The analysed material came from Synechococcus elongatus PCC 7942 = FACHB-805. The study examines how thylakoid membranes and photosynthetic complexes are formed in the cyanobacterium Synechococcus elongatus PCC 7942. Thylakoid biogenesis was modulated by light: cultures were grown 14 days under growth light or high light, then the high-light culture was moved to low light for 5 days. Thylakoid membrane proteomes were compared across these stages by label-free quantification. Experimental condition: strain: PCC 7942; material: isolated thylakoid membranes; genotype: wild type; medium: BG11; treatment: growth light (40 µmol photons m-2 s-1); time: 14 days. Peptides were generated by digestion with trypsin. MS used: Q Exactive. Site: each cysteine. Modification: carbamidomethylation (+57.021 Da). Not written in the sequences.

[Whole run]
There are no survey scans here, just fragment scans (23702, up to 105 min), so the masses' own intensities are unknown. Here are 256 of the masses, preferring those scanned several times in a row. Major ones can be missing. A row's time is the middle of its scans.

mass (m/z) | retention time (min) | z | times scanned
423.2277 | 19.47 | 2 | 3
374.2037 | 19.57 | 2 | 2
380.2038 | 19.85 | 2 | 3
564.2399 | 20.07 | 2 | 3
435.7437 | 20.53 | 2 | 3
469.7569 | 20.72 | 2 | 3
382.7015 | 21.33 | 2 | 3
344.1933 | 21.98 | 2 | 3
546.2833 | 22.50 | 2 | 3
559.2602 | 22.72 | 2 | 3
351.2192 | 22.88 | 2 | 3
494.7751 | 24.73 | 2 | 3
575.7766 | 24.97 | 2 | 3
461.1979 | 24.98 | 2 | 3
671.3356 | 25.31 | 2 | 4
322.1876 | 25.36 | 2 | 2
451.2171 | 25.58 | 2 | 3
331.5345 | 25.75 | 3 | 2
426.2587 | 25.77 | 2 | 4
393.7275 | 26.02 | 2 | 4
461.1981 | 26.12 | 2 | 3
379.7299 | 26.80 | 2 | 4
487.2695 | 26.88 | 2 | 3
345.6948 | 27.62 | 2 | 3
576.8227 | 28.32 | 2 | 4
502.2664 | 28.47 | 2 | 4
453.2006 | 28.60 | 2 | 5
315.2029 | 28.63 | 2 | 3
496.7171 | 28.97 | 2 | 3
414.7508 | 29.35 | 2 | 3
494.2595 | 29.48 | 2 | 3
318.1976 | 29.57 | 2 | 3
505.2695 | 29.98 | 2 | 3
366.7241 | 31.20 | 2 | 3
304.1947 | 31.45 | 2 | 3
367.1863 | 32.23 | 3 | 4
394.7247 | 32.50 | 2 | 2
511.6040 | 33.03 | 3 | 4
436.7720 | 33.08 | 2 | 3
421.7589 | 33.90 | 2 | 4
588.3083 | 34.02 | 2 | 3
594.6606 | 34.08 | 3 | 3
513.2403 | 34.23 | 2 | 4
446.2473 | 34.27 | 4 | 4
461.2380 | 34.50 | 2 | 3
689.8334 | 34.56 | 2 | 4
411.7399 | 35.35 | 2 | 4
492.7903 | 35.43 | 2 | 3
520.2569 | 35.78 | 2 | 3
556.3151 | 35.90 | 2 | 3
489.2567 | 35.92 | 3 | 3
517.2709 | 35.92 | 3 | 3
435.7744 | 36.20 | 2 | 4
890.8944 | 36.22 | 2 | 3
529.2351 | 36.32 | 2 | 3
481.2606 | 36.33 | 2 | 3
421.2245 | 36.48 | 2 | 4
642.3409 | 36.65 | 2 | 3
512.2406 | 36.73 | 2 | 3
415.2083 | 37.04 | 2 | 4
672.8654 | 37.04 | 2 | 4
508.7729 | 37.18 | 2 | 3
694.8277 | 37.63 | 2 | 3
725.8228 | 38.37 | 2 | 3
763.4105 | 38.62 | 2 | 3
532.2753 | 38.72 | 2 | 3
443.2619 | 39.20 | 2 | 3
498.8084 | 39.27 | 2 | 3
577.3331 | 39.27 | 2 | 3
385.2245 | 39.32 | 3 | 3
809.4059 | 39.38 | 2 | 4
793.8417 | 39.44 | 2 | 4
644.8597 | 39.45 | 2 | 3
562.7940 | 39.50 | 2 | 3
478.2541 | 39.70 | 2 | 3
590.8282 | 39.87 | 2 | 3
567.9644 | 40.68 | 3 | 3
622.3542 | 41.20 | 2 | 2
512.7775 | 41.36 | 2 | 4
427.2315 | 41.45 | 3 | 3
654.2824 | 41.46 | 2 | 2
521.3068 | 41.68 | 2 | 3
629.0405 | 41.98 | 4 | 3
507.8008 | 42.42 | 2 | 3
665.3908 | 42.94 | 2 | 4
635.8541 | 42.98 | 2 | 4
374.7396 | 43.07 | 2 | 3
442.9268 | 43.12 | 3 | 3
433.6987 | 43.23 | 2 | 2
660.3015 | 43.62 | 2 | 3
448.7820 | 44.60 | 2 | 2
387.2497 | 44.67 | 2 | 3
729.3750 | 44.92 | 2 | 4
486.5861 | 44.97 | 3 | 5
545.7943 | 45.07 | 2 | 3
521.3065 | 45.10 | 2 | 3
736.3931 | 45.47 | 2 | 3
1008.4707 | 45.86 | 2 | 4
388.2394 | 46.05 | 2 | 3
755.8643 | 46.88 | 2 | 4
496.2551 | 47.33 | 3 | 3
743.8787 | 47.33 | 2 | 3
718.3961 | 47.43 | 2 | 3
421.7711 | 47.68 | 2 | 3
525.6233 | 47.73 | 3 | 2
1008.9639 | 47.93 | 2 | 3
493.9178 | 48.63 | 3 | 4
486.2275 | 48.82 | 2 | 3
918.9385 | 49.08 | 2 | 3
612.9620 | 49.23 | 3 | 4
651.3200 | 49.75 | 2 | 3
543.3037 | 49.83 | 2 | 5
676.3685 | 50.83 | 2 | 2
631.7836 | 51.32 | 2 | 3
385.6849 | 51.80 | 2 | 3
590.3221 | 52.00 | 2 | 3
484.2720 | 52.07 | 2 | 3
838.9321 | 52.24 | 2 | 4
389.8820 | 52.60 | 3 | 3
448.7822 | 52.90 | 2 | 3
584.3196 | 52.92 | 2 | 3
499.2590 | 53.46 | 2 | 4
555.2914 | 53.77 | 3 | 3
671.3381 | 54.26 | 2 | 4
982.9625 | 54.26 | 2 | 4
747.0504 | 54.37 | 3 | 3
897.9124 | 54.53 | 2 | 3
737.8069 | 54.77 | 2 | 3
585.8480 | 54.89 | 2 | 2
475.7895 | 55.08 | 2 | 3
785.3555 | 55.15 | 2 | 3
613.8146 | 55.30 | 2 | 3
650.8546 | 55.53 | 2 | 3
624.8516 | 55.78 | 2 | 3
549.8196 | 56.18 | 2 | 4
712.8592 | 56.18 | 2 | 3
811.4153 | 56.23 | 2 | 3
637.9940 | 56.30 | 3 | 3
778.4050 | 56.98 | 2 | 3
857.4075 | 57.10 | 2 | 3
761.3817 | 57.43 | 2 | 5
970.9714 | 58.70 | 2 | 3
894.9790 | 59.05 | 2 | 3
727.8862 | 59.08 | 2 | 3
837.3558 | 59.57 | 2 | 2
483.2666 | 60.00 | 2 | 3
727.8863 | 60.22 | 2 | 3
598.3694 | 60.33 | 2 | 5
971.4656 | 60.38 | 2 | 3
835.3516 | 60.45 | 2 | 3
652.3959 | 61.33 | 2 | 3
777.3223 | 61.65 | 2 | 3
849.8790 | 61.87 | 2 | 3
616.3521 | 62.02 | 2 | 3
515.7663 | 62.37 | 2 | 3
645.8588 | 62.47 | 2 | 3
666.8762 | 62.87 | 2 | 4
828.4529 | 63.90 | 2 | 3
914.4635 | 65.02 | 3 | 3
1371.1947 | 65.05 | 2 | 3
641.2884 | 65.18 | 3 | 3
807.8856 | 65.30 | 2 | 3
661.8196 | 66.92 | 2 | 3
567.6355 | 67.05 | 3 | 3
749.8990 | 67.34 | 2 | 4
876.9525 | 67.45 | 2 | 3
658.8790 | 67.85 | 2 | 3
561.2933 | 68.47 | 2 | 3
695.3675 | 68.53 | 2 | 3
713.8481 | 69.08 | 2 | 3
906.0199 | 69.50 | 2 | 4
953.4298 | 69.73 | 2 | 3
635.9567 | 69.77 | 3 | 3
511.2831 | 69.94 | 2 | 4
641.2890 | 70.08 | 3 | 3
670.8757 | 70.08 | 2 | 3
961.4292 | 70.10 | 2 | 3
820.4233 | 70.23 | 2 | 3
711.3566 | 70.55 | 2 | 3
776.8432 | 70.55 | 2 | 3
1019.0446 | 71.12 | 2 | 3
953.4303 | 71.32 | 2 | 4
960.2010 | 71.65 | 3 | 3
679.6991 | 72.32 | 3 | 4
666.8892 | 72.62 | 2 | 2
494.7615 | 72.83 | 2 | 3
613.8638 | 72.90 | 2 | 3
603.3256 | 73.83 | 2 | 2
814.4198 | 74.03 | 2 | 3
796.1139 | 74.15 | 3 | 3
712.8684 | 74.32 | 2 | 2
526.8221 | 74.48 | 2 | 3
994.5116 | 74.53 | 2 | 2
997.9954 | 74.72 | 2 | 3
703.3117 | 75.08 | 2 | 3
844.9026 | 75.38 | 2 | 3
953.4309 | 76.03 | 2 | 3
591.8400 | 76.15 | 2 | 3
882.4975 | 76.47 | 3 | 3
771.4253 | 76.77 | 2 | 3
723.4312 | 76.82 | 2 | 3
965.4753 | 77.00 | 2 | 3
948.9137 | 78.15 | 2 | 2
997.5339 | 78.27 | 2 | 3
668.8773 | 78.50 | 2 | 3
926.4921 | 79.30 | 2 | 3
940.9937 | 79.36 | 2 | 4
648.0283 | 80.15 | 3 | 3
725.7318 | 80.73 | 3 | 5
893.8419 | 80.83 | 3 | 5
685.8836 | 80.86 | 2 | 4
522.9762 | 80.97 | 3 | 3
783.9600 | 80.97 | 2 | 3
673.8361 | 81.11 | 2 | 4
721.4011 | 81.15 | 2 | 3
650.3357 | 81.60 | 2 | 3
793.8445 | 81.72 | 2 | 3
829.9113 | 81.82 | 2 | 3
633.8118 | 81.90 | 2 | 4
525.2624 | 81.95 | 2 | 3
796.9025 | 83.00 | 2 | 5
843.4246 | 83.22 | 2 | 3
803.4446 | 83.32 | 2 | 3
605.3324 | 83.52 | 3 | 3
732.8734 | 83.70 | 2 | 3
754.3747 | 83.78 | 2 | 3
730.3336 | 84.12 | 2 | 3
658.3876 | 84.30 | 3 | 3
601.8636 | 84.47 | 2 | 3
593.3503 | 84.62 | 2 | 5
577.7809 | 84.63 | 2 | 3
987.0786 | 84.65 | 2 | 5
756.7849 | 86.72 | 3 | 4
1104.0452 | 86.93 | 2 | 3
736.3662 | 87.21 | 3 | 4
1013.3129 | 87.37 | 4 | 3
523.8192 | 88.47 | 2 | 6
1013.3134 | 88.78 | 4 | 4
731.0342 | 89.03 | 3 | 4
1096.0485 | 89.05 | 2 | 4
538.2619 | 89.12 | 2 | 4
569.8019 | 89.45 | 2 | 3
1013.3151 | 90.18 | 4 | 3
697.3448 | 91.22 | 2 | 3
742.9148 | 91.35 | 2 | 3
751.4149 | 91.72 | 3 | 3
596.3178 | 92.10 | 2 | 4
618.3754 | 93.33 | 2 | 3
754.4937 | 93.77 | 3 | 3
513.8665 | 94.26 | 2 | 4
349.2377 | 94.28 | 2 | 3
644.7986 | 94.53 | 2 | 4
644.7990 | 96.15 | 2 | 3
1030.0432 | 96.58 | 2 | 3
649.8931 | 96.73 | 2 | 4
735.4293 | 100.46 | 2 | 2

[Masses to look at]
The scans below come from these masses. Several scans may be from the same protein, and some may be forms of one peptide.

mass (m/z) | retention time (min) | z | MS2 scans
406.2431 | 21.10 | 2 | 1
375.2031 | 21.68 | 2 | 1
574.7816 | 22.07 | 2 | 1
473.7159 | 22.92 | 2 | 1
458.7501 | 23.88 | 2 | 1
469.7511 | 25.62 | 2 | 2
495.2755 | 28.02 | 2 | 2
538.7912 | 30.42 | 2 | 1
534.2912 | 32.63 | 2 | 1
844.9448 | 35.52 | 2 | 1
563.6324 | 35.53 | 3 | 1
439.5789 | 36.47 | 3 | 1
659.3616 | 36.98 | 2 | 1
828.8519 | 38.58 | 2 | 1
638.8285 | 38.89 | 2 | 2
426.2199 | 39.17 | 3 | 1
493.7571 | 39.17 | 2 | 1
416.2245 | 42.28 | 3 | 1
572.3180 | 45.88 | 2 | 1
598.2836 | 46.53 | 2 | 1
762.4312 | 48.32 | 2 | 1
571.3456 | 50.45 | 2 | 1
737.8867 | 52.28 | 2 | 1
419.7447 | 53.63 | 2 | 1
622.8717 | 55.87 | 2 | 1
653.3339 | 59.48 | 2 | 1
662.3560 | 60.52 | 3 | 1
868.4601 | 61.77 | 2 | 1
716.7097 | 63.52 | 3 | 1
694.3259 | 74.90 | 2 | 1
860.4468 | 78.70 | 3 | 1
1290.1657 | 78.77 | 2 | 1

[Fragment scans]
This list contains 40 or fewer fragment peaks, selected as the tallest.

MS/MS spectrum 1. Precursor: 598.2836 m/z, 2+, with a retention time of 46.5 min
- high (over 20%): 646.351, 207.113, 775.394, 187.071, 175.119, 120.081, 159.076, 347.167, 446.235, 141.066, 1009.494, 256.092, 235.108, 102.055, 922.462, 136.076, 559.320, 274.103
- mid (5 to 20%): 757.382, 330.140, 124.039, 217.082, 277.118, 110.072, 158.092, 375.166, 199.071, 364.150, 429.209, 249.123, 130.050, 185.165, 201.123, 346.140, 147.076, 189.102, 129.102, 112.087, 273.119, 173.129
Interpretation: GESFESLVGDR
Posterior probability: 99%
Protein: Inner membrane protein-like (Synpcc7942_1617, Q31MS2)
Fragment annotation: {"102.055": "Imm-E", "112.087": "Imm-R-NH3", "120.081": "Imm-F", "158.092": "y1-NH3", "159.076": "a2", "173.129": "SL-CO internal", "175.119": "y1", "187.071": "b2", "199.071": "ES-H2O internal", "201.123": "SL internal", "207.113": "SF-CO internal", "217.082": "ES internal", "235.108": "SF internal", "249.123": "FE-CO internal", "256.092": "b3-H2O", "273.119": "y2-NH3", "274.103": "b3", "277.118": "FE internal", "330.140": "y3-NH3", "346.140": "ESF-H2O internal", "347.167": "y3", "364.150": "ESF internal", "429.209": "y4-NH3", "446.235": "y4", "559.320": "y5", "646.351": "y6", "757.382": "y7-H2O", "775.394": "y7", "922.462": "y8", "1009.494": "y9"}

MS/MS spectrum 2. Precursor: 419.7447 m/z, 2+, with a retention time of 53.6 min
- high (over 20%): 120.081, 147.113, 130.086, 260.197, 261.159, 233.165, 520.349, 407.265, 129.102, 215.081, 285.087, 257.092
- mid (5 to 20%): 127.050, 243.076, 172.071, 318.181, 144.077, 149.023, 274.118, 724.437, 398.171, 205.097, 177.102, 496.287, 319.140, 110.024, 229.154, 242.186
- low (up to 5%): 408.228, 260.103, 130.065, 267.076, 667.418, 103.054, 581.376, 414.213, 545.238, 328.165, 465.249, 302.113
Interpretation: NGFLFIK
Posterior probability: 99%
Protein: Inner membrane protein-like (Synpcc7942_1617, Q31MS2)
Fragment annotation: {"120.081": "Imm-F", "129.102": "y1-H2O", "130.086": "y1-NH3", "144.077": "a2", "147.113": "y1", "172.071": "b2", "177.102": "GF-CO internal", "205.097": "GF internal", "233.165": "FL-CO internal", "242.186": "y2-H2O", "260.197": "y2", "261.159": "FL internal", "302.113": "b3-NH3", "318.181": "GFL internal", "319.140": "b3", "407.265": "y3", "408.228": "FLF internal", "414.213": "b4-H2O", "465.249": "GFLF internal", "520.349": "y4", "667.418": "y5", "724.437": "y6"}

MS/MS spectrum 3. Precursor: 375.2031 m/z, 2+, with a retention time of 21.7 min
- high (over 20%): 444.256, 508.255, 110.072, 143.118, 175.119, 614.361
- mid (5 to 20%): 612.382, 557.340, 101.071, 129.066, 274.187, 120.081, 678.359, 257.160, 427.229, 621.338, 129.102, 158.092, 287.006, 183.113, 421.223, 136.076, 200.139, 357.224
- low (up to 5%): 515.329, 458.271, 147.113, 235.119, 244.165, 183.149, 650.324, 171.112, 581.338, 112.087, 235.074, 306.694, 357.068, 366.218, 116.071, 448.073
Interpretation: AGISM(+15.99)VR
Posterior probability: 99%
Protein: DUF2971 domain-containing protein (Synpcc7942_0761, Q31Q76)
Fragment annotation: {"101.071": "a2", "112.087": "Imm-R-NH3", "129.066": "b2", "158.092": "y1-NH3", "175.119": "y1", "257.160": "y2-NH3", "274.187": "y2", "357.224": "y3-CH4SO", "421.223": "y3", "444.256": "y4-CH4SO", "508.255": "y4", "557.340": "y5-CH4SO", "614.361": "y6-CH4SO", "621.338": "y5", "678.359": "y6"}

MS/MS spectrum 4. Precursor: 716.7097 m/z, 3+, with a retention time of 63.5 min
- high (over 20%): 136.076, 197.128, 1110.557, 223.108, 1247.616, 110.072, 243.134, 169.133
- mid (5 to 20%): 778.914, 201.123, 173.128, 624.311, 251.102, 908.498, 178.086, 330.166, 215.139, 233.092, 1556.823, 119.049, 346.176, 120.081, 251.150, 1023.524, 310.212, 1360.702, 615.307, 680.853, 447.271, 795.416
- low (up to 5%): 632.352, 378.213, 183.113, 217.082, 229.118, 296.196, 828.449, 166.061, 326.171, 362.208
Interpretation: YSLEVPVIHSDLYNRPVF
Posterior probability: 99%
Protein: DUF2971 domain-containing protein (Synpcc7942_0761, Q31Q76)
Fragment annotation: {"110.072": "Imm-H", "120.081": "Imm-F", "136.076": "Imm-Y", "169.133": "VP-CO internal", "173.128": "SL-CO internal", "183.113": "SL-H2O internal", "197.128": "VP internal", "201.123": "SL internal", "215.139": "LE-CO internal", "223.108": "a2", "229.118": "EV internal", "233.092": "b2-H2O", "243.134": "LE internal", "251.102": "b2", "251.150": "IH internal", "296.196": "VPV internal", "310.212": "PVI internal", "326.171": "EVP internal", "330.166": "SLE internal", "346.176": "b3-H2O", "362.208": "y3", "447.271": "PVIH internal", "615.307": "y10-H2O++", "624.311": "y10++", "632.352": "y5", "680.853": "y11++", "778.914": "y13++", "795.416": "y6", "828.449": "y14++", "908.498": "y7", "1023.524": "y8", "1110.557": "y9", "1247.616": "y10", "1360.702": "y11", "1556.823": "y13"}

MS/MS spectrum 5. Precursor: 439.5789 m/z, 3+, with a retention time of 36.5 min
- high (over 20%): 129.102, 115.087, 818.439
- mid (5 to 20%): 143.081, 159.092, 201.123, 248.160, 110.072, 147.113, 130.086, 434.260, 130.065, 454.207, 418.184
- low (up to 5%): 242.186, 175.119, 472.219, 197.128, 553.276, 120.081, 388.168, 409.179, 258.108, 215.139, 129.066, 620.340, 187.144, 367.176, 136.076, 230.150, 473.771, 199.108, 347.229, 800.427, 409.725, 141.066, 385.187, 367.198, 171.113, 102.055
Interpretation: AADLKPTWSVTK
Posterior probability: 99%
Protein: Inner membrane protein-like (Synpcc7942_1617, Q31MS2)
Fragment annotation: {"115.087": "a2", "129.102": "y1-H2O", "130.086": "y1-NH3", "143.081": "b2", "147.113": "y1", "159.092": "Imm-W", "171.113": "PT-CO internal", "199.108": "PT internal", "201.123": "VT internal", "230.150": "y2-H2O", "242.186": "LK internal", "248.160": "y2", "258.108": "b3", "347.229": "y3", "367.176": "PTW-H2O internal", "385.187": "PTW internal", "409.725": "y7++", "434.260": "y4", "472.219": "PTWS internal", "473.771": "y8++", "620.340": "y5", "800.427": "y7-H2O", "818.439": "y7"}

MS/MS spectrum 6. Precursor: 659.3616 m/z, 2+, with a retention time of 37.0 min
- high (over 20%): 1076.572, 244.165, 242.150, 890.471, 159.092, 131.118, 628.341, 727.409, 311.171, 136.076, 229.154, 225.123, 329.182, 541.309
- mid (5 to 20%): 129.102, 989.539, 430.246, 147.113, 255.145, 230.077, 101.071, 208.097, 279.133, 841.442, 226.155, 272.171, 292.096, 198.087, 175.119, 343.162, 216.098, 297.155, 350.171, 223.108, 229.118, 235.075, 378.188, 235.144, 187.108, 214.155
Interpretation: IQSVYVSPTAPR
Posterior probability: 99%
Protein: DUF2971 domain-containing protein (Synpcc7942_0761, Q31Q76)
Fragment annotation: {"101.071": "Imm-Q", "136.076": "Imm-Y", "175.119": "y1", "187.108": "SV internal", "198.087": "QS-H2O internal", "214.155": "a2", "216.098": "QS internal", "225.123": "b2-NH3", "242.150": "b2", "255.145": "y2-NH3", "272.171": "y2", "311.171": "b3-H2O", "329.182": "b3", "350.171": "SVY internal", "541.309": "y5", "628.341": "y6", "727.409": "y7", "890.471": "y8", "989.539": "y9", "1076.572": "y10"}

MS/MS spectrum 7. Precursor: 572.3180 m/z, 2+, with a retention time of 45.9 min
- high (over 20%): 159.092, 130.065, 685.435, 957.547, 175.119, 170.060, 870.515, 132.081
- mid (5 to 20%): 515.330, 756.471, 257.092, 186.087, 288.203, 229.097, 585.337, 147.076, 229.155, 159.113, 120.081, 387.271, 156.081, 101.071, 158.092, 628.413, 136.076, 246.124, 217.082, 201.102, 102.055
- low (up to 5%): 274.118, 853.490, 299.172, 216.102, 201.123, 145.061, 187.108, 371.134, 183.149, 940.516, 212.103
Interpretation: WSNAGIQVLR
Posterior probability: 99%
Protein: DUF2971 domain-containing protein (Synpcc7942_0761, Q31Q76)
Fragment annotation: {"101.071": "Imm-Q", "158.092": "y1-NH3", "159.092": "Imm-W", "175.119": "y1", "186.087": "NA internal", "246.124": "a2", "274.118": "b2", "288.203": "y2", "299.172": "GIQ internal", "371.134": "b3-NH3", "387.271": "y3", "515.330": "y4", "628.413": "y5", "685.435": "y6", "756.471": "y7", "853.490": "y8-NH3", "870.515": "y8", "940.516": "y9-NH3", "957.547": "y9"}

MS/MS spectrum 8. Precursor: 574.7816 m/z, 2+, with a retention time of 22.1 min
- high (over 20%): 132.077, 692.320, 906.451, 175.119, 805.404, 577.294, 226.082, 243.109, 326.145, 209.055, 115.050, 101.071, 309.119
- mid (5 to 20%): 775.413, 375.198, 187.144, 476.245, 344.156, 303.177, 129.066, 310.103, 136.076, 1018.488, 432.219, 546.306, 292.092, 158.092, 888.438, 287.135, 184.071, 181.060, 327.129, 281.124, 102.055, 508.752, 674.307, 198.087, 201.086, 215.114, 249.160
Interpretation: NQTIDTTAER
Posterior probability: 99%
Protein: Inner membrane protein-like (Synpcc7942_1617, Q31MS2)
Fragment annotation: {"101.071": "Imm-Q", "102.055": "Imm-E", "158.092": "y1-NH3", "175.119": "y1", "201.086": "AE internal", "215.114": "a2", "226.082": "b2-NH3", "243.109": "b2", "287.135": "y2-NH3", "326.145": "b3-H2O", "327.129": "b3-NH3", "344.156": "b3", "375.198": "y3", "476.245": "y4", "508.752": "y9-H2O++", "577.294": "y5", "674.307": "y6-H2O", "692.320": "y6", "805.404": "y7", "888.438": "y8-H2O", "906.451": "y8"}

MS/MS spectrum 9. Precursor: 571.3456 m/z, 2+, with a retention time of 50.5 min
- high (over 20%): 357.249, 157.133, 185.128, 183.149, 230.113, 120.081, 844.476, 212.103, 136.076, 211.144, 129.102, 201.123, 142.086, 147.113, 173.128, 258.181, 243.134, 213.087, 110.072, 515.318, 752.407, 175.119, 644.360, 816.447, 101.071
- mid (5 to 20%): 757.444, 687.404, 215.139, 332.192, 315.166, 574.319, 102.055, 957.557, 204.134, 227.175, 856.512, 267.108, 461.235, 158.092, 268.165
Interpretation: LAISLESAPLK
Posterior probability: 99%
Protein: DUF2971 domain-containing protein (Synpcc7942_0761, Q31Q76)
Fragment annotation: {"102.055": "Imm-E", "129.102": "y1-H2O", "147.113": "y1", "157.133": "a2", "185.128": "b2", "357.249": "y3", "515.318": "y5", "644.360": "y6", "757.444": "y7", "844.476": "y8", "957.557": "y9"}

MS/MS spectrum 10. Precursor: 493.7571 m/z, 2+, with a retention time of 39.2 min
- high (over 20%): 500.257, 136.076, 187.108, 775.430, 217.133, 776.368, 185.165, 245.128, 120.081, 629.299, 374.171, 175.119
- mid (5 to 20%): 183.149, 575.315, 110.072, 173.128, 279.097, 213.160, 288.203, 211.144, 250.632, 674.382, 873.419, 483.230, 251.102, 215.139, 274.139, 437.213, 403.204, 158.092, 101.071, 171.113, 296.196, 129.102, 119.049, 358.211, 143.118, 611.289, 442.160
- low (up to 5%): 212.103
Interpretation: LPFEPGGNR
Posterior probability: 99%
Protein: Inner membrane protein-like (Synpcc7942_1617, Q31MS2)
Fragment annotation: {"120.081": "Imm-F", "158.092": "y1-NH3", "175.119": "y1", "183.149": "a2", "211.144": "b2", "212.103": "PGG internal", "250.632": "y5++", "358.211": "b3", "374.171": "PFE internal", "403.204": "y4", "437.213": "y8++", "483.230": "y5-NH3", "500.257": "y5", "611.289": "y6-H2O", "629.299": "y6", "776.368": "y7", "873.419": "y8"}

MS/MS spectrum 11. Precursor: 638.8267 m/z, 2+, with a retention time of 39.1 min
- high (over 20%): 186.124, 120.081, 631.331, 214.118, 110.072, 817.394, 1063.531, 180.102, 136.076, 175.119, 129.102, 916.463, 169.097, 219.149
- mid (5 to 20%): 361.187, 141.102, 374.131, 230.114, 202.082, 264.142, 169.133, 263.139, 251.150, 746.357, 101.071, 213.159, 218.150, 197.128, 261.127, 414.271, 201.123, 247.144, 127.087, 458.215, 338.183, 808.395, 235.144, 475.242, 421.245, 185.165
Interpretation: NVFVADGVHYR
Posterior probability: 99%
Protein: Inner membrane protein-like (Synpcc7942_1617, Q31MS2)
Fragment annotation: {"110.072": "Imm-H", "120.081": "Imm-F", "136.076": "Imm-Y", "175.119": "y1", "186.124": "a2", "214.118": "b2", "219.149": "VF-CO internal", "247.144": "VF internal", "338.183": "y2", "361.187": "b3", "458.215": "y3-NH3", "475.242": "y3", "631.331": "y5", "746.357": "y6", "817.394": "y7", "916.463": "y8", "1063.531": "y9"}

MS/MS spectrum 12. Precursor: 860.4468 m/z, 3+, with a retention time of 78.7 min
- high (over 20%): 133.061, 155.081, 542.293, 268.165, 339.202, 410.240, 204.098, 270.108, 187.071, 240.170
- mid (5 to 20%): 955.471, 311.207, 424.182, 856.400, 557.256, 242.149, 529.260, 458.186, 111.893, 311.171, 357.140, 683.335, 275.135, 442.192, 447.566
Interpretation: VGEDGVVEAVSPGDATLQVTIPGIAAN
Posterior probability: 90%
Protein: Inner membrane protein-like (Synpcc7942_1617, Q31MS2)
Fragment annotation: {"133.061": "y1", "155.081": "PG internal", "187.071": "y2-NH3", "204.098": "y2", "242.149": "LQ internal", "268.165": "IPG internal", "270.108": "PGD internal", "275.135": "y3", "339.202": "PGIA internal", "357.140": "SPGD internal", "410.240": "PGIAA internal", "442.192": "PGDAT internal", "458.186": "b5", "529.260": "a6", "542.293": "y6", "557.256": "b6", "856.400": "b9", "955.471": "b10"}

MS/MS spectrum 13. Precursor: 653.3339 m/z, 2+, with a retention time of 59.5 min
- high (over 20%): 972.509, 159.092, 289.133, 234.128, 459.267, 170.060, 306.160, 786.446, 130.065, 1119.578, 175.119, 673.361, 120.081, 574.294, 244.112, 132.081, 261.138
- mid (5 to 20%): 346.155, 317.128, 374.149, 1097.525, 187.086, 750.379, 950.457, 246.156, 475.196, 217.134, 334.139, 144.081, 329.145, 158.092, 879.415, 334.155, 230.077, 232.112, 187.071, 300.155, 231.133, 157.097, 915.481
Interpretation: WFGELVDNVAR
Posterior probability: 99%
Protein: DUF2971 domain-containing protein (Synpcc7942_0761, Q31Q76)
Fragment annotation: {"120.081": "Imm-F", "158.092": "y1-NH3", "159.092": "Imm-W", "175.119": "y1", "187.071": "GE internal", "230.077": "DN internal", "246.156": "y2", "300.155": "GEL internal", "306.160": "a2", "329.145": "VDN internal", "334.139": "FGE internal", "334.155": "b2", "459.267": "y4", "574.294": "y5", "673.361": "y6", "786.446": "y7", "915.481": "y8", "972.509": "y9", "1119.578": "y10"}

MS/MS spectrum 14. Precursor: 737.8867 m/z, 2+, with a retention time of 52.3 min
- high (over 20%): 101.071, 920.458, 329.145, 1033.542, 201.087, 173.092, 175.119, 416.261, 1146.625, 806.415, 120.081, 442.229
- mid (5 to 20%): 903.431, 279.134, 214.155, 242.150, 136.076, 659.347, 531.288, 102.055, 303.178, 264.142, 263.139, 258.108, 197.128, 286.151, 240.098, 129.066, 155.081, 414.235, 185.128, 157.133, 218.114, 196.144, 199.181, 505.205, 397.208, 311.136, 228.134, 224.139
Interpretation: AEQLINFQDIQR
Posterior probability: 99%
Protein: DUF2971 domain-containing protein (Synpcc7942_0761, Q31Q76)
Fragment annotation: {"101.071": "Imm-Q", "102.055": "Imm-E", "120.081": "Imm-F", "173.092": "a2", "175.119": "y1", "201.087": "b2", "214.155": "QL-CO internal", "228.134": "IN internal", "240.098": "EQ-H2O internal", "242.150": "QL internal", "258.108": "EQ internal", "286.151": "y2-NH3", "303.178": "y2", "311.136": "b3-H2O", "329.145": "b3", "414.235": "a4", "416.261": "y3", "442.229": "b4", "505.205": "NFQD internal", "531.288": "y4", "659.347": "y5", "806.415": "y6", "903.431": "y7-NH3", "920.458": "y7", "1033.542": "y8", "1146.625": "y9"}

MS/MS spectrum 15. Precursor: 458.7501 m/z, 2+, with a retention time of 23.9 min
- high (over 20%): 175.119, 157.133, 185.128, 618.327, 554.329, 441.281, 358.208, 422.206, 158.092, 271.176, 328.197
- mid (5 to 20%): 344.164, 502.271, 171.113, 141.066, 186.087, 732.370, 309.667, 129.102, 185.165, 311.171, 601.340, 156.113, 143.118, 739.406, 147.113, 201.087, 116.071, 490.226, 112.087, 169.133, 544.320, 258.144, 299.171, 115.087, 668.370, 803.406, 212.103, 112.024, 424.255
Interpretation: IANPVM(+15.99)QK
Posterior probability: 99%
Protein: Inner membrane protein-like (Synpcc7942_1617, Q31MS2)
Fragment annotation: {"129.102": "y1-H2O", "147.113": "y1", "157.133": "a2", "185.128": "b2", "258.144": "y2-NH3", "271.176": "a3", "299.171": "b3", "309.667": "y5++", "311.171": "NPV internal", "344.164": "PVM(+15.99) internal", "358.208": "y3-CH4SO", "422.206": "y3", "554.329": "y5-CH4SO", "618.327": "y5", "668.370": "y6-CH4SO", "732.370": "y6", "739.406": "y7-CH4SO", "803.406": "y7"}

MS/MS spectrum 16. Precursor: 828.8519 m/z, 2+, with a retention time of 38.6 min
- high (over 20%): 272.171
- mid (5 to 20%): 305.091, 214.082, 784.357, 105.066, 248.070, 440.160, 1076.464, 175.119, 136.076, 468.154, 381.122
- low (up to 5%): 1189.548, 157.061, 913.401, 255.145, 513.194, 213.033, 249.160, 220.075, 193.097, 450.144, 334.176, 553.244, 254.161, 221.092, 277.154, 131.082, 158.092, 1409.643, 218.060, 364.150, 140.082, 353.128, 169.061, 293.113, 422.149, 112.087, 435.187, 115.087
Interpretation: SCGYIYEPNEGDPR
Posterior probability: 99%
Protein: Rubredoxin (rubR, Q8KPP5)
Fragment annotation: {"112.087": "Imm-R-NH3", "136.076": "Imm-Y", "158.092": "y1-NH3", "175.119": "y1", "193.097": "GY-CO internal", "218.060": "CG internal", "220.075": "a2", "221.092": "GY internal", "248.070": "b2", "249.160": "YI-CO internal", "254.161": "y2-H2O", "255.145": "y2-NH3", "272.171": "y2", "277.154": "YI internal", "293.113": "YE internal", "305.091": "b3", "334.176": "GYI internal", "381.122": "CGY internal", "440.160": "a4", "450.144": "b4-H2O", "468.154": "b4", "513.194": "PNEGD internal", "784.357": "y7", "913.401": "y8", "1076.464": "y9", "1189.548": "y10", "1409.643": "y12"}

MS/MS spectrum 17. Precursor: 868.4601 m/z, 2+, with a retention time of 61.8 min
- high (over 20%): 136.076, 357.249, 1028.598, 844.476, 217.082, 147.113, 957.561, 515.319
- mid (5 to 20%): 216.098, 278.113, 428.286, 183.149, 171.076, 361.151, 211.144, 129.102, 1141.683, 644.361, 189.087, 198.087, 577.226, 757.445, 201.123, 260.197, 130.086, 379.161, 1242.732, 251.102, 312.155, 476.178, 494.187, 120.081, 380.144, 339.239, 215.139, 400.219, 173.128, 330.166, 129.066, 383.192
Compared with scan 9, this peptide measures about 594.23 Da heavier. The peaks in common include scan 9's y1, y3, y5, y6, y7, y8 and y9.
Interpretation: TDYNTLAISLESAPLK
Posterior probability: 99%
Protein: DUF2971 domain-containing protein (Synpcc7942_0761, Q31Q76)
Fragment annotation: {"129.102": "y1-H2O", "130.086": "y1-NH3", "136.076": "Imm-Y", "147.113": "y1", "173.128": "IS-CO internal", "183.149": "PL-CO internal", "189.087": "a2", "198.087": "NT-H2O internal", "201.123": "IS internal", "211.144": "PL internal", "215.139": "TL internal", "216.098": "NT internal", "217.082": "b2", "260.197": "y2", "278.113": "YN internal", "312.155": "SLE-H2O internal", "330.166": "SLE internal", "339.239": "y3-H2O", "357.249": "y3", "361.151": "YNT-H2O internal", "379.161": "YNT internal", "380.144": "b3", "400.219": "NTLA internal", "428.286": "y4", "476.178": "b4-H2O", "494.187": "b4", "515.319": "y5", "577.226": "b5-H2O", "644.361": "y6", "757.445": "y7", "844.476": "y8", "957.561": "y9", "1028.598": "y10", "1141.683": "y11", "1242.732": "y12"}

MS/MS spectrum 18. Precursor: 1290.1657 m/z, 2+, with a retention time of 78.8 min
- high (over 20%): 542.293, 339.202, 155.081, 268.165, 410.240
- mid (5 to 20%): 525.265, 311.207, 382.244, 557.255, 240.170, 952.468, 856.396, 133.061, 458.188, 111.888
The same neutral mass as scan 12, at another charge and at about the same time. The peaks in common include scan 12's b5, b6, b9, y1 and y6.
Interpretation: VGEDGVVEAVSPGDATLQVTIPGIAAN
Posterior probability: 60%
Protein: Inner membrane protein-like (Synpcc7942_1617, Q31MS2), if the peptide is right
Fragment annotation: {"133.061": "y1", "155.081": "PG internal", "268.165": "IPG internal", "339.202": "PGIA internal", "410.240": "PGIAA internal", "458.188": "b5", "525.265": "y6-NH3", "542.293": "y6", "557.255": "b6", "856.396": "b9"}

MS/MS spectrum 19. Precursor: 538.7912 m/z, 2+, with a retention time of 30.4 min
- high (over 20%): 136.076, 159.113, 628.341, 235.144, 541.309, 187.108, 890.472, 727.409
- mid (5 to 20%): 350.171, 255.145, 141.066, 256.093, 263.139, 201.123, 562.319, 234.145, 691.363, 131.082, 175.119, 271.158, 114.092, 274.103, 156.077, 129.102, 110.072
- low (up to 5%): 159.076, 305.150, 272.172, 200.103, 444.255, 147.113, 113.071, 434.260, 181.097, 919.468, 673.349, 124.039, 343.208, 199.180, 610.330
Relative to scan 6, the neutral mass is about 241.14 Da lighter. Recurring here: scan 6's y1, y2, y5, y6, y7 and y8.
Interpretation: SVYVSPTAPR
Posterior probability: 99%
Protein: DUF2971 domain-containing protein (Synpcc7942_0761, Q31Q76)
Fragment annotation: {"136.076": "Imm-Y", "159.113": "a2", "175.119": "y1", "187.108": "b2", "235.144": "VY-CO internal", "255.145": "y2-NH3", "263.139": "VY internal", "271.158": "y5++", "272.172": "y2", "343.208": "y3", "350.171": "b3", "444.255": "y4", "541.309": "y5", "610.330": "y6-H2O", "628.341": "y6", "727.409": "y7", "890.472": "y8"}

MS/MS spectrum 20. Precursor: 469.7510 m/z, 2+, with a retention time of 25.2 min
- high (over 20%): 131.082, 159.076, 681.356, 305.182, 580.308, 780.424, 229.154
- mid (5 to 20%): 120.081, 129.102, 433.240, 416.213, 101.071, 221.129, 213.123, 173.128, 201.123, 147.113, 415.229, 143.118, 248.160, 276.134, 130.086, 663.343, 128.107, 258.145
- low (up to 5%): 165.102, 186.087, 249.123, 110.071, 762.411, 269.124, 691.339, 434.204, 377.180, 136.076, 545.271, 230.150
Interpretation: SAVTFQGTK
Posterior probability: 99%
Protein: Inner membrane protein-like (Synpcc7942_1617, Q31MS2)
Fragment annotation: {"101.071": "Imm-Q", "120.081": "Imm-F", "129.102": "y1-H2O", "130.086": "y1-NH3", "131.082": "a2", "147.113": "y1", "159.076": "b2", "173.128": "VT-CO internal", "186.087": "QG internal", "201.123": "VT internal", "221.129": "TF-CO internal", "230.150": "a3", "248.160": "y2", "249.123": "TF internal", "258.145": "b3", "276.134": "FQ internal", "305.182": "y3", "377.180": "TFQ internal", "415.229": "y4-H2O", "416.213": "y4-NH3", "433.240": "y4", "434.204": "TFQG internal", "580.308": "y5", "663.343": "y6-H2O", "681.356": "y6", "691.339": "b7", "762.411": "y7-H2O", "780.424": "y7"}

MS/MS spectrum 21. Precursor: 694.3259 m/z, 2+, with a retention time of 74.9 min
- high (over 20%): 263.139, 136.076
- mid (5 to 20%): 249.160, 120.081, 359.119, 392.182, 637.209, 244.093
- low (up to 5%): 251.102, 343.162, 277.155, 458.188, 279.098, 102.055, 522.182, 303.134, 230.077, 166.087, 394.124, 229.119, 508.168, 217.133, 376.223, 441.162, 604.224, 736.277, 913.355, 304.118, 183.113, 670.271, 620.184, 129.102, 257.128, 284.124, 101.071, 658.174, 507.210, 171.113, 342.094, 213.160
Interpretation: YIDYDNEVIPF
Posterior probability: 99%
Protein: DUF2971 domain-containing protein (Synpcc7942_0761, Q31Q76)
Fragment annotation: {"102.055": "Imm-E", "120.081": "Imm-F", "136.076": "Imm-Y", "166.087": "y1", "213.160": "VI internal", "229.119": "ID internal", "230.077": "DN internal", "244.093": "NE internal", "249.160": "a2", "251.102": "DY-CO internal", "263.139": "y2", "277.155": "b2", "279.098": "DY internal", "343.162": "NEV internal", "359.119": "DNE internal", "376.223": "y3", "392.182": "b3", "394.124": "DYD internal", "458.188": "DNEV internal", "507.210": "IDYD internal", "508.168": "DYDN internal", "522.182": "YDNE internal", "670.271": "b5", "913.355": "b7"}

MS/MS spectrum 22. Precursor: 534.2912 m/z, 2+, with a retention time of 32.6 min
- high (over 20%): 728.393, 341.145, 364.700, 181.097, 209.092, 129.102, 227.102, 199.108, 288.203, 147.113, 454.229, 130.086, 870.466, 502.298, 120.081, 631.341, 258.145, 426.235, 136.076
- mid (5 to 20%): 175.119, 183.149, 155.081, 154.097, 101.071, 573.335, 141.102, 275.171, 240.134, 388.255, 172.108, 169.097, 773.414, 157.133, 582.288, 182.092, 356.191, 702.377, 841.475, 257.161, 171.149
Interpretation: EPLPENLQK
Posterior probability: 99%
Protein: Inner membrane protein-like (Synpcc7942_1617, Q31MS2)
Fragment annotation: {"101.071": "Imm-Q", "129.102": "y1-H2O", "130.086": "y1-NH3", "147.113": "y1", "199.108": "a2", "209.092": "b2-H2O", "227.102": "b2", "257.161": "y2-H2O", "258.145": "y2-NH3", "275.171": "y2", "341.145": "PEN internal", "356.191": "y6-NH3++", "364.700": "y6++", "388.255": "y3", "454.229": "LPEN internal", "502.298": "y4", "582.288": "PENLQ internal", "631.341": "y5", "728.393": "y6", "841.475": "y7"}

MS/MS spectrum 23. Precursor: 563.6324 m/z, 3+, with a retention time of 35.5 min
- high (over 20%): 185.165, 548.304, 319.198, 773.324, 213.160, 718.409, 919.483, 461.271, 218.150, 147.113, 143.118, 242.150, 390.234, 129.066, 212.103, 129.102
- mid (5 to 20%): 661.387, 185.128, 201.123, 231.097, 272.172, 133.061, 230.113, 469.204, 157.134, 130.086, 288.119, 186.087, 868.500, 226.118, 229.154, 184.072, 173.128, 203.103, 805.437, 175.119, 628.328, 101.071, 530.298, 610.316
Interpretation: LVTEGAGAAGGSGLSAATAK
Posterior probability: 99%
Protein: Inner membrane protein-like (Synpcc7942_1617, Q31MS2)
Fragment annotation: {"101.071": "GA-CO internal", "129.066": "GA internal", "129.102": "y1-H2O", "130.086": "y1-NH3", "147.113": "y1", "185.165": "a2", "186.087": "GAG internal", "201.123": "y2-NH3", "203.103": "TE-CO internal", "212.103": "SAA-H2O internal", "213.160": "b2", "218.150": "y2", "230.113": "SAA internal", "231.097": "TE internal", "288.119": "TEG internal", "319.198": "y3", "390.234": "y4", "461.271": "y5", "530.298": "y6-H2O", "548.304": "y6", "610.316": "b7-H2O", "628.328": "b7", "661.387": "y7", "718.409": "y8", "805.437": "y9", "919.483": "y11"}

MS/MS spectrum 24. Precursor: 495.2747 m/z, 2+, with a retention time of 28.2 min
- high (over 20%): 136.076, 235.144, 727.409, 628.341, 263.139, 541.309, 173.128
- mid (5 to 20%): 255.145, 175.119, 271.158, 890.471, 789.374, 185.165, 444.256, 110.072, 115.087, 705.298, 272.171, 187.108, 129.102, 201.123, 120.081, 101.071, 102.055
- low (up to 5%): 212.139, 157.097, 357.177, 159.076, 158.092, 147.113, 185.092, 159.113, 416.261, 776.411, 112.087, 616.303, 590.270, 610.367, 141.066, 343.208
Against scan 19, this peptide measures about 87.03 Da lighter. Recurring here: that scan's y2, y3, y4, y5, y5++, y6, y7 and y8. Shifted by that mass: scan 19's b3 to 263.139 (b2 here).
Interpretation: VYVSPTAPR
Posterior probability: 99%
Protein: DUF2971 domain-containing protein (Synpcc7942_0761, Q31Q76)
Fragment annotation: {"112.087": "Imm-R-NH3", "136.076": "Imm-Y", "157.097": "SP-CO internal", "158.092": "y1-NH3", "159.113": "VS-CO internal", "175.119": "y1", "185.092": "SP internal", "187.108": "VS internal", "235.144": "a2", "255.145": "y2-NH3", "263.139": "b2", "271.158": "y5++", "272.171": "y2", "343.208": "y3", "357.177": "SPTA internal", "444.256": "y4", "541.309": "y5", "628.341": "y6", "727.409": "y7", "890.471": "y8"}

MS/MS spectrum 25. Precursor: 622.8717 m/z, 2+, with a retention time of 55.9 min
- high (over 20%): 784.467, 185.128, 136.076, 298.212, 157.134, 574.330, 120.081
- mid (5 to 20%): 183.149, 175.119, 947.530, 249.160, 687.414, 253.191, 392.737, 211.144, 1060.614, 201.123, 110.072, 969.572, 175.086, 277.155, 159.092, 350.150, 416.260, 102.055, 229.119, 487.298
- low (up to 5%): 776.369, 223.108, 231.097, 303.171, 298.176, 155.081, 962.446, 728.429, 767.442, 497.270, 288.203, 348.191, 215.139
Interpretation: IALYPLSAGAIR
Posterior probability: 99%
Protein: Inner membrane protein-like (Synpcc7942_1617, Q31MS2)
Fragment annotation: {"136.076": "Imm-Y", "157.134": "a2", "175.119": "y1", "183.149": "PL-CO internal", "185.128": "b2", "201.123": "LS internal", "211.144": "PL internal", "249.160": "LY-CO internal", "277.155": "LY internal", "288.203": "y2", "298.176": "PLS internal", "298.212": "b3", "348.191": "ALY internal", "392.737": "y8++", "416.260": "y4", "487.298": "y5", "497.270": "PLSAGA internal", "574.330": "y6", "687.414": "y7", "767.442": "y8-NH3", "784.467": "y8", "947.530": "y9", "1060.614": "y10"}

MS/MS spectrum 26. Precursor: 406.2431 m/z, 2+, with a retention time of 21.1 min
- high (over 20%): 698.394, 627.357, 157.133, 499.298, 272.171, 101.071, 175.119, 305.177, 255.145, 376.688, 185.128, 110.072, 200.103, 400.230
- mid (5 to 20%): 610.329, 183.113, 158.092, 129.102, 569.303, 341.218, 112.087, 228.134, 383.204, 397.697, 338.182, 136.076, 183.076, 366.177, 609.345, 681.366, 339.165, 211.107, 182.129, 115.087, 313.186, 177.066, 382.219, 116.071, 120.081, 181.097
Interpretation: IAQVQPR
Posterior probability: 99%
Protein: Inner membrane protein-like (Synpcc7942_1617, Q31MS2)
Fragment annotation: {"101.071": "Imm-Q", "112.087": "Imm-R-NH3", "157.133": "a2", "158.092": "y1-NH3", "175.119": "y1", "185.128": "b2", "200.103": "AQ internal", "228.134": "QV internal", "255.145": "y2-NH3", "272.171": "y2", "313.186": "b3", "382.219": "y3-H2O", "383.204": "y3-NH3", "400.230": "y3", "499.298": "y4", "610.329": "y5-NH3", "627.357": "y5", "681.366": "y6-NH3", "698.394": "y6"}

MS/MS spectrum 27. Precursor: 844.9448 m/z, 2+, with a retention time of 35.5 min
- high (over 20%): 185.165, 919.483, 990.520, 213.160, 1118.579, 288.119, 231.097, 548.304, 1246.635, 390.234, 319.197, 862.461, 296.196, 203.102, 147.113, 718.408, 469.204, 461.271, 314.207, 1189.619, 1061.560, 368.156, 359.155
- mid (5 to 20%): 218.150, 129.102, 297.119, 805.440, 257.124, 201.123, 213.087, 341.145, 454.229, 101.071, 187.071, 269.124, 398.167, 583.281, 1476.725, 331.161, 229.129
Same neutral mass as scan 23, at another charge and at about the same time. Shared peaks include scan 23's y2, y3, y4, y5, y6, y8, y9 and y11.
Interpretation: LVTEGAGAAGGSGLSAATAK
Posterior probability: 99%
Protein: Inner membrane protein-like (Synpcc7942_1617, Q31MS2)
Fragment annotation: {"129.102": "y1-H2O", "147.113": "y1", "185.165": "a2", "187.071": "EG internal", "201.123": "y2-NH3", "203.102": "TE-CO internal", "213.087": "TE-H2O internal", "213.160": "b2", "218.150": "y2", "231.097": "TE internal", "257.124": "GAGA internal", "288.119": "TEG internal", "296.196": "b3-H2O", "314.207": "b3", "319.197": "y3", "331.161": "SAAT internal", "359.155": "TEGA internal", "390.234": "y4", "461.271": "y5", "548.304": "y6", "718.408": "y8", "805.440": "y9", "862.461": "y10", "919.483": "y11", "990.520": "y12", "1061.560": "y13", "1118.579": "y14", "1189.619": "y15", "1246.635": "y16", "1476.725": "y18"}

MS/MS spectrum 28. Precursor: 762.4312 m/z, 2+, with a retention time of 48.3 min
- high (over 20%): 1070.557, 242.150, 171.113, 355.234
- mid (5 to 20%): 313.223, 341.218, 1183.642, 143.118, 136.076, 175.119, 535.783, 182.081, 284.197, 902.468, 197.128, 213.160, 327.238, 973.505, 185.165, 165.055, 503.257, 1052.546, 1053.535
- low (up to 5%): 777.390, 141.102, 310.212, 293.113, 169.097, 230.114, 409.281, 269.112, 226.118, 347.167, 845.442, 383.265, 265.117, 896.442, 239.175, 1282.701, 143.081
Interpretation: VAAVLPAGTQLGVGDR
Posterior probability: 99%
Protein: Inner membrane protein-like (Synpcc7942_1617, Q31MS2)
Fragment annotation: {"141.102": "PA-CO internal", "143.081": "AA internal", "143.118": "a2", "169.097": "PA internal", "171.113": "b2", "175.119": "y1", "185.165": "VL-CO internal", "213.160": "VL internal", "226.118": "PAG internal", "230.114": "TQ internal", "242.150": "b3", "284.197": "AVL internal", "310.212": "VLP internal", "313.223": "a4", "341.218": "b4", "347.167": "y3", "355.234": "AAVL internal", "503.257": "y5", "535.783": "y11++", "845.442": "y8", "902.468": "y9", "973.505": "y10", "1052.546": "y11-H2O", "1053.535": "y11-NH3", "1070.557": "y11", "1183.642": "y12", "1282.701": "y13"}

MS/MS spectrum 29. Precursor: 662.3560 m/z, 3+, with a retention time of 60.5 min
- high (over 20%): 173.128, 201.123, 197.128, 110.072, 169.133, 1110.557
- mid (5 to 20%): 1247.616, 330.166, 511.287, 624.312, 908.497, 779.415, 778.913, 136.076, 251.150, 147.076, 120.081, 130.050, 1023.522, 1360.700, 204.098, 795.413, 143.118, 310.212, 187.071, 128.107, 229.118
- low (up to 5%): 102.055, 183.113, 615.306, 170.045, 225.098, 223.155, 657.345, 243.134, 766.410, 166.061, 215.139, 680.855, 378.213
Compared with scan 4, this peptide measures about 163.06 Da lighter. Shared peaks include that scan's y7, y8, y9, y10, y10++, y11, y11++ and y13++.
Interpretation: SLEVPVIHSDLYNRPVF
Posterior probability: 99%
Protein: DUF2971 domain-containing protein (Synpcc7942_0761, Q31Q76)
Fragment annotation: {"102.055": "Imm-E", "110.072": "Imm-H", "120.081": "Imm-F", "136.076": "Imm-Y", "169.133": "VP-CO internal", "173.128": "a2", "183.113": "b2-H2O", "197.128": "VP internal", "201.123": "b2", "215.139": "LE-CO internal", "223.155": "IH-CO internal", "225.098": "HS internal", "229.118": "EV internal", "243.134": "LE internal", "251.150": "IH internal", "310.212": "PVI internal", "330.166": "b3", "615.306": "y10-H2O++", "624.312": "y10++", "680.855": "y11++", "778.913": "y13++", "779.415": "y13++ iso1", "795.413": "y6", "908.497": "y7", "1023.522": "y8", "1110.557": "y9", "1247.616": "y10", "1360.700": "y11"}

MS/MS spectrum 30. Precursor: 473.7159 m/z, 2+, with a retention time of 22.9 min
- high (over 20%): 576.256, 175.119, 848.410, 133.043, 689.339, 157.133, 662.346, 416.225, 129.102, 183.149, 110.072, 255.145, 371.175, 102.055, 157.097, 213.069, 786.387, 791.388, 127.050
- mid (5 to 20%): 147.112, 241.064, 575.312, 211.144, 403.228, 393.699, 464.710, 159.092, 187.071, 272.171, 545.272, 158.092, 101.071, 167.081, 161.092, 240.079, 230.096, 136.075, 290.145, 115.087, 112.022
Interpretation: CPICGSPR
Posterior probability: 99%
Protein: Rubredoxin (rubR, Q8KPP5)
Fragment annotation: {"133.043": "a1", "158.092": "y1-NH3", "175.119": "y1", "183.149": "PI-CO internal", "211.144": "PI internal", "230.096": "a2", "240.079": "b2-H2O", "255.145": "y2-NH3", "272.171": "y2", "371.175": "b3", "393.699": "y7++", "416.225": "y4", "464.710": "parent-H2O++", "576.256": "y5", "689.339": "y6", "786.387": "y7"}
Probable co-eluting peptide: VGESTAIDR/2 at m/z 474.24, with b2 157.097, y2 290.145, y3 403.228, y5 575.312, y6 662.346, y7 791.388, y8 848.410

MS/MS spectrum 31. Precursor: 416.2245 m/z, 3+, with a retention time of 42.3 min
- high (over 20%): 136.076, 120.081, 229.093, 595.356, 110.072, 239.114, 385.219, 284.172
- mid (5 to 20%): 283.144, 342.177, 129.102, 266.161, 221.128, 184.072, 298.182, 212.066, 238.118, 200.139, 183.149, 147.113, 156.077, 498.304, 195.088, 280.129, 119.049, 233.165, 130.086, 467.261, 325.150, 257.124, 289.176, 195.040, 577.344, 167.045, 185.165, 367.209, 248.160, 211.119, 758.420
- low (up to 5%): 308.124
Interpretation: NNIFYPITHK
Posterior probability: 99%
Protein: DUF2971 domain-containing protein (Synpcc7942_0761, Q31Q76)
Fragment annotation: {"110.072": "Imm-H", "120.081": "Imm-F", "129.102": "y1-H2O", "130.086": "y1-NH3", "136.076": "Imm-Y", "147.113": "y1", "211.119": "TH-CO internal", "212.066": "b2-NH3", "229.093": "b2", "239.114": "TH internal", "266.161": "y2-H2O", "284.172": "y2", "289.176": "y5-H2O++", "298.182": "y5++", "325.150": "b3-NH3", "342.177": "b3", "367.209": "y3-H2O", "385.219": "y3", "498.304": "y4", "577.344": "y5-H2O", "595.356": "y5", "758.420": "y6"}

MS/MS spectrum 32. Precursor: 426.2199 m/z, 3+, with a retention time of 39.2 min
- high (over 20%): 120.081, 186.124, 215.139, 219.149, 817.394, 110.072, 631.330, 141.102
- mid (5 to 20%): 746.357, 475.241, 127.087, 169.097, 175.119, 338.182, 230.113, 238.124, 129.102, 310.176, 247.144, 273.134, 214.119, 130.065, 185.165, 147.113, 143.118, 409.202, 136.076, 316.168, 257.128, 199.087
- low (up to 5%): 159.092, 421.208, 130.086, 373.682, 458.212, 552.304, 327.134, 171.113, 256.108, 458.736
The same neutral mass as scan 11, at another charge and at about the same time. Recurring here: scan 11's b2, y1, y2, y3, y5, y6 and y7.
Interpretation: NVFVADGVHYR
Posterior probability: 99%
Protein: Inner membrane protein-like (Synpcc7942_1617, Q31MS2)
Fragment annotation: {"110.072": "Imm-H", "120.081": "Imm-F", "136.076": "Imm-Y", "143.118": "VA-CO internal", "171.113": "VA internal", "175.119": "y1", "186.124": "a2", "214.119": "b2", "219.149": "VF-CO internal", "238.124": "y3++", "247.144": "VF internal", "316.168": "y5++", "338.182": "y2", "373.682": "y6++", "409.202": "y7++", "458.212": "y3-NH3", "458.736": "y8++", "475.241": "y3", "631.330": "y5", "746.357": "y6", "817.394": "y7"}

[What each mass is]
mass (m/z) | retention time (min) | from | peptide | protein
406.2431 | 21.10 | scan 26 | IAQVQPR | Inner membrane protein-like (Q31MS2)
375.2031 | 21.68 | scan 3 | AGISM(+15.99)VR | DUF2971 domain-containing protein (Q31Q76)
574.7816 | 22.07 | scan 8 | NQTIDTTAER | Inner membrane protein-like (Q31MS2)
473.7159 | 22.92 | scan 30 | CPICGSPR | rubR
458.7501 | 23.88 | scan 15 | IANPVM(+15.99)QK | Inner membrane protein-like (Q31MS2)
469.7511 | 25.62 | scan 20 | SAVTFQGTK | Inner membrane protein-like (Q31MS2)
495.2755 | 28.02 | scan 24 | VYVSPTAPR | DUF2971 domain-containing protein (Q31Q76)
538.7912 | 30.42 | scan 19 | SVYVSPTAPR | DUF2971 domain-containing protein (Q31Q76)
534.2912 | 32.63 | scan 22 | EPLPENLQK | Inner membrane protein-like (Q31MS2)
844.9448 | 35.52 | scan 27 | LVTEGAGAAGGSGLSAATAK | Inner membrane protein-like (Q31MS2)
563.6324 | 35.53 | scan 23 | LVTEGAGAAGGSGLSAATAK | Inner membrane protein-like (Q31MS2)
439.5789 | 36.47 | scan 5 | AADLKPTWSVTK | Inner membrane protein-like (Q31MS2)
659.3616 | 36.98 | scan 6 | IQSVYVSPTAPR | DUF2971 domain-containing protein (Q31Q76)
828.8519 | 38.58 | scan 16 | SCGYIYEPNEGDPR | rubR
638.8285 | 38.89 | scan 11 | NVFVADGVHYR | Inner membrane protein-like (Q31MS2)
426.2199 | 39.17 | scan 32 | NVFVADGVHYR | Inner membrane protein-like (Q31MS2)
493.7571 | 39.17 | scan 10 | LPFEPGGNR | Inner membrane protein-like (Q31MS2)
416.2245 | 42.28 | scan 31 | NNIFYPITHK | DUF2971 domain-containing protein (Q31Q76)
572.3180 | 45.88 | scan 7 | WSNAGIQVLR | DUF2971 domain-containing protein (Q31Q76)
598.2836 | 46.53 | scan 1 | GESFESLVGDR | Inner membrane protein-like (Q31MS2)
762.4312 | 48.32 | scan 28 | VAAVLPAGTQLGVGDR | Inner membrane protein-like (Q31MS2)
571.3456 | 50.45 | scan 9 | LAISLESAPLK | DUF2971 domain-containing protein (Q31Q76)
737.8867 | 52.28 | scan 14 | AEQLINFQDIQR | DUF2971 domain-containing protein (Q31Q76)
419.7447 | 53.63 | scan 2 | NGFLFIK | Inner membrane protein-like (Q31MS2)
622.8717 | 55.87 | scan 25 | IALYPLSAGAIR | Inner membrane protein-like (Q31MS2)
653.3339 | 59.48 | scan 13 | WFGELVDNVAR | DUF2971 domain-containing protein (Q31Q76)
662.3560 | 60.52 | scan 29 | SLEVPVIHSDLYNRPVF | DUF2971 domain-containing protein (Q31Q76)
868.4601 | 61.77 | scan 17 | TDYNTLAISLESAPLK | DUF2971 domain-containing protein (Q31Q76)
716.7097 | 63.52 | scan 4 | YSLEVPVIHSDLYNRPVF | DUF2971 domain-containing protein (Q31Q76)
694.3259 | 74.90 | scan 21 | YIDYDNEVIPF | DUF2971 domain-containing protein (Q31Q76)
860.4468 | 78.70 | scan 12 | VGEDGVVEAVSPGDATLQVTIPGIAAN | Inner membrane protein-like (Q31MS2)
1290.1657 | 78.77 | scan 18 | VGEDGVVEAVSPGDATLQVTIPGIAAN (uncertain) | Inner membrane protein-like (Q31MS2), if the peptide is right

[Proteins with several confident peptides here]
- Scans 1, 2, 5, 8, 10, 11, 12, 15, 20, 22, 23, 25, 26, 27, 28 and 32: 14 peptides of Inner membrane protein-like (Synpcc7942_1617, Q31MS2). These scans cover residues 40-51, 58-65, 138-144, 152-210, 217-250 and 340-387 of its 392 residues. Scan 18 may belong here too.
- Scans 3, 4, 6, 7, 9, 13, 14, 17, 19, 21, 24, 29 and 31: 13 peptides of DUF2971 domain-containing protein (Synpcc7942_0761, Q31Q76). These scans cover residues 52-61, 74-85, 118-161, 201-223 and 225-242 of its 242 residues.
- Scans 16 and 30: 2 peptides of Rubredoxin (rubR, Q8KPP5). These scans cover residues 45-58 and 76-83 of its 138 residues.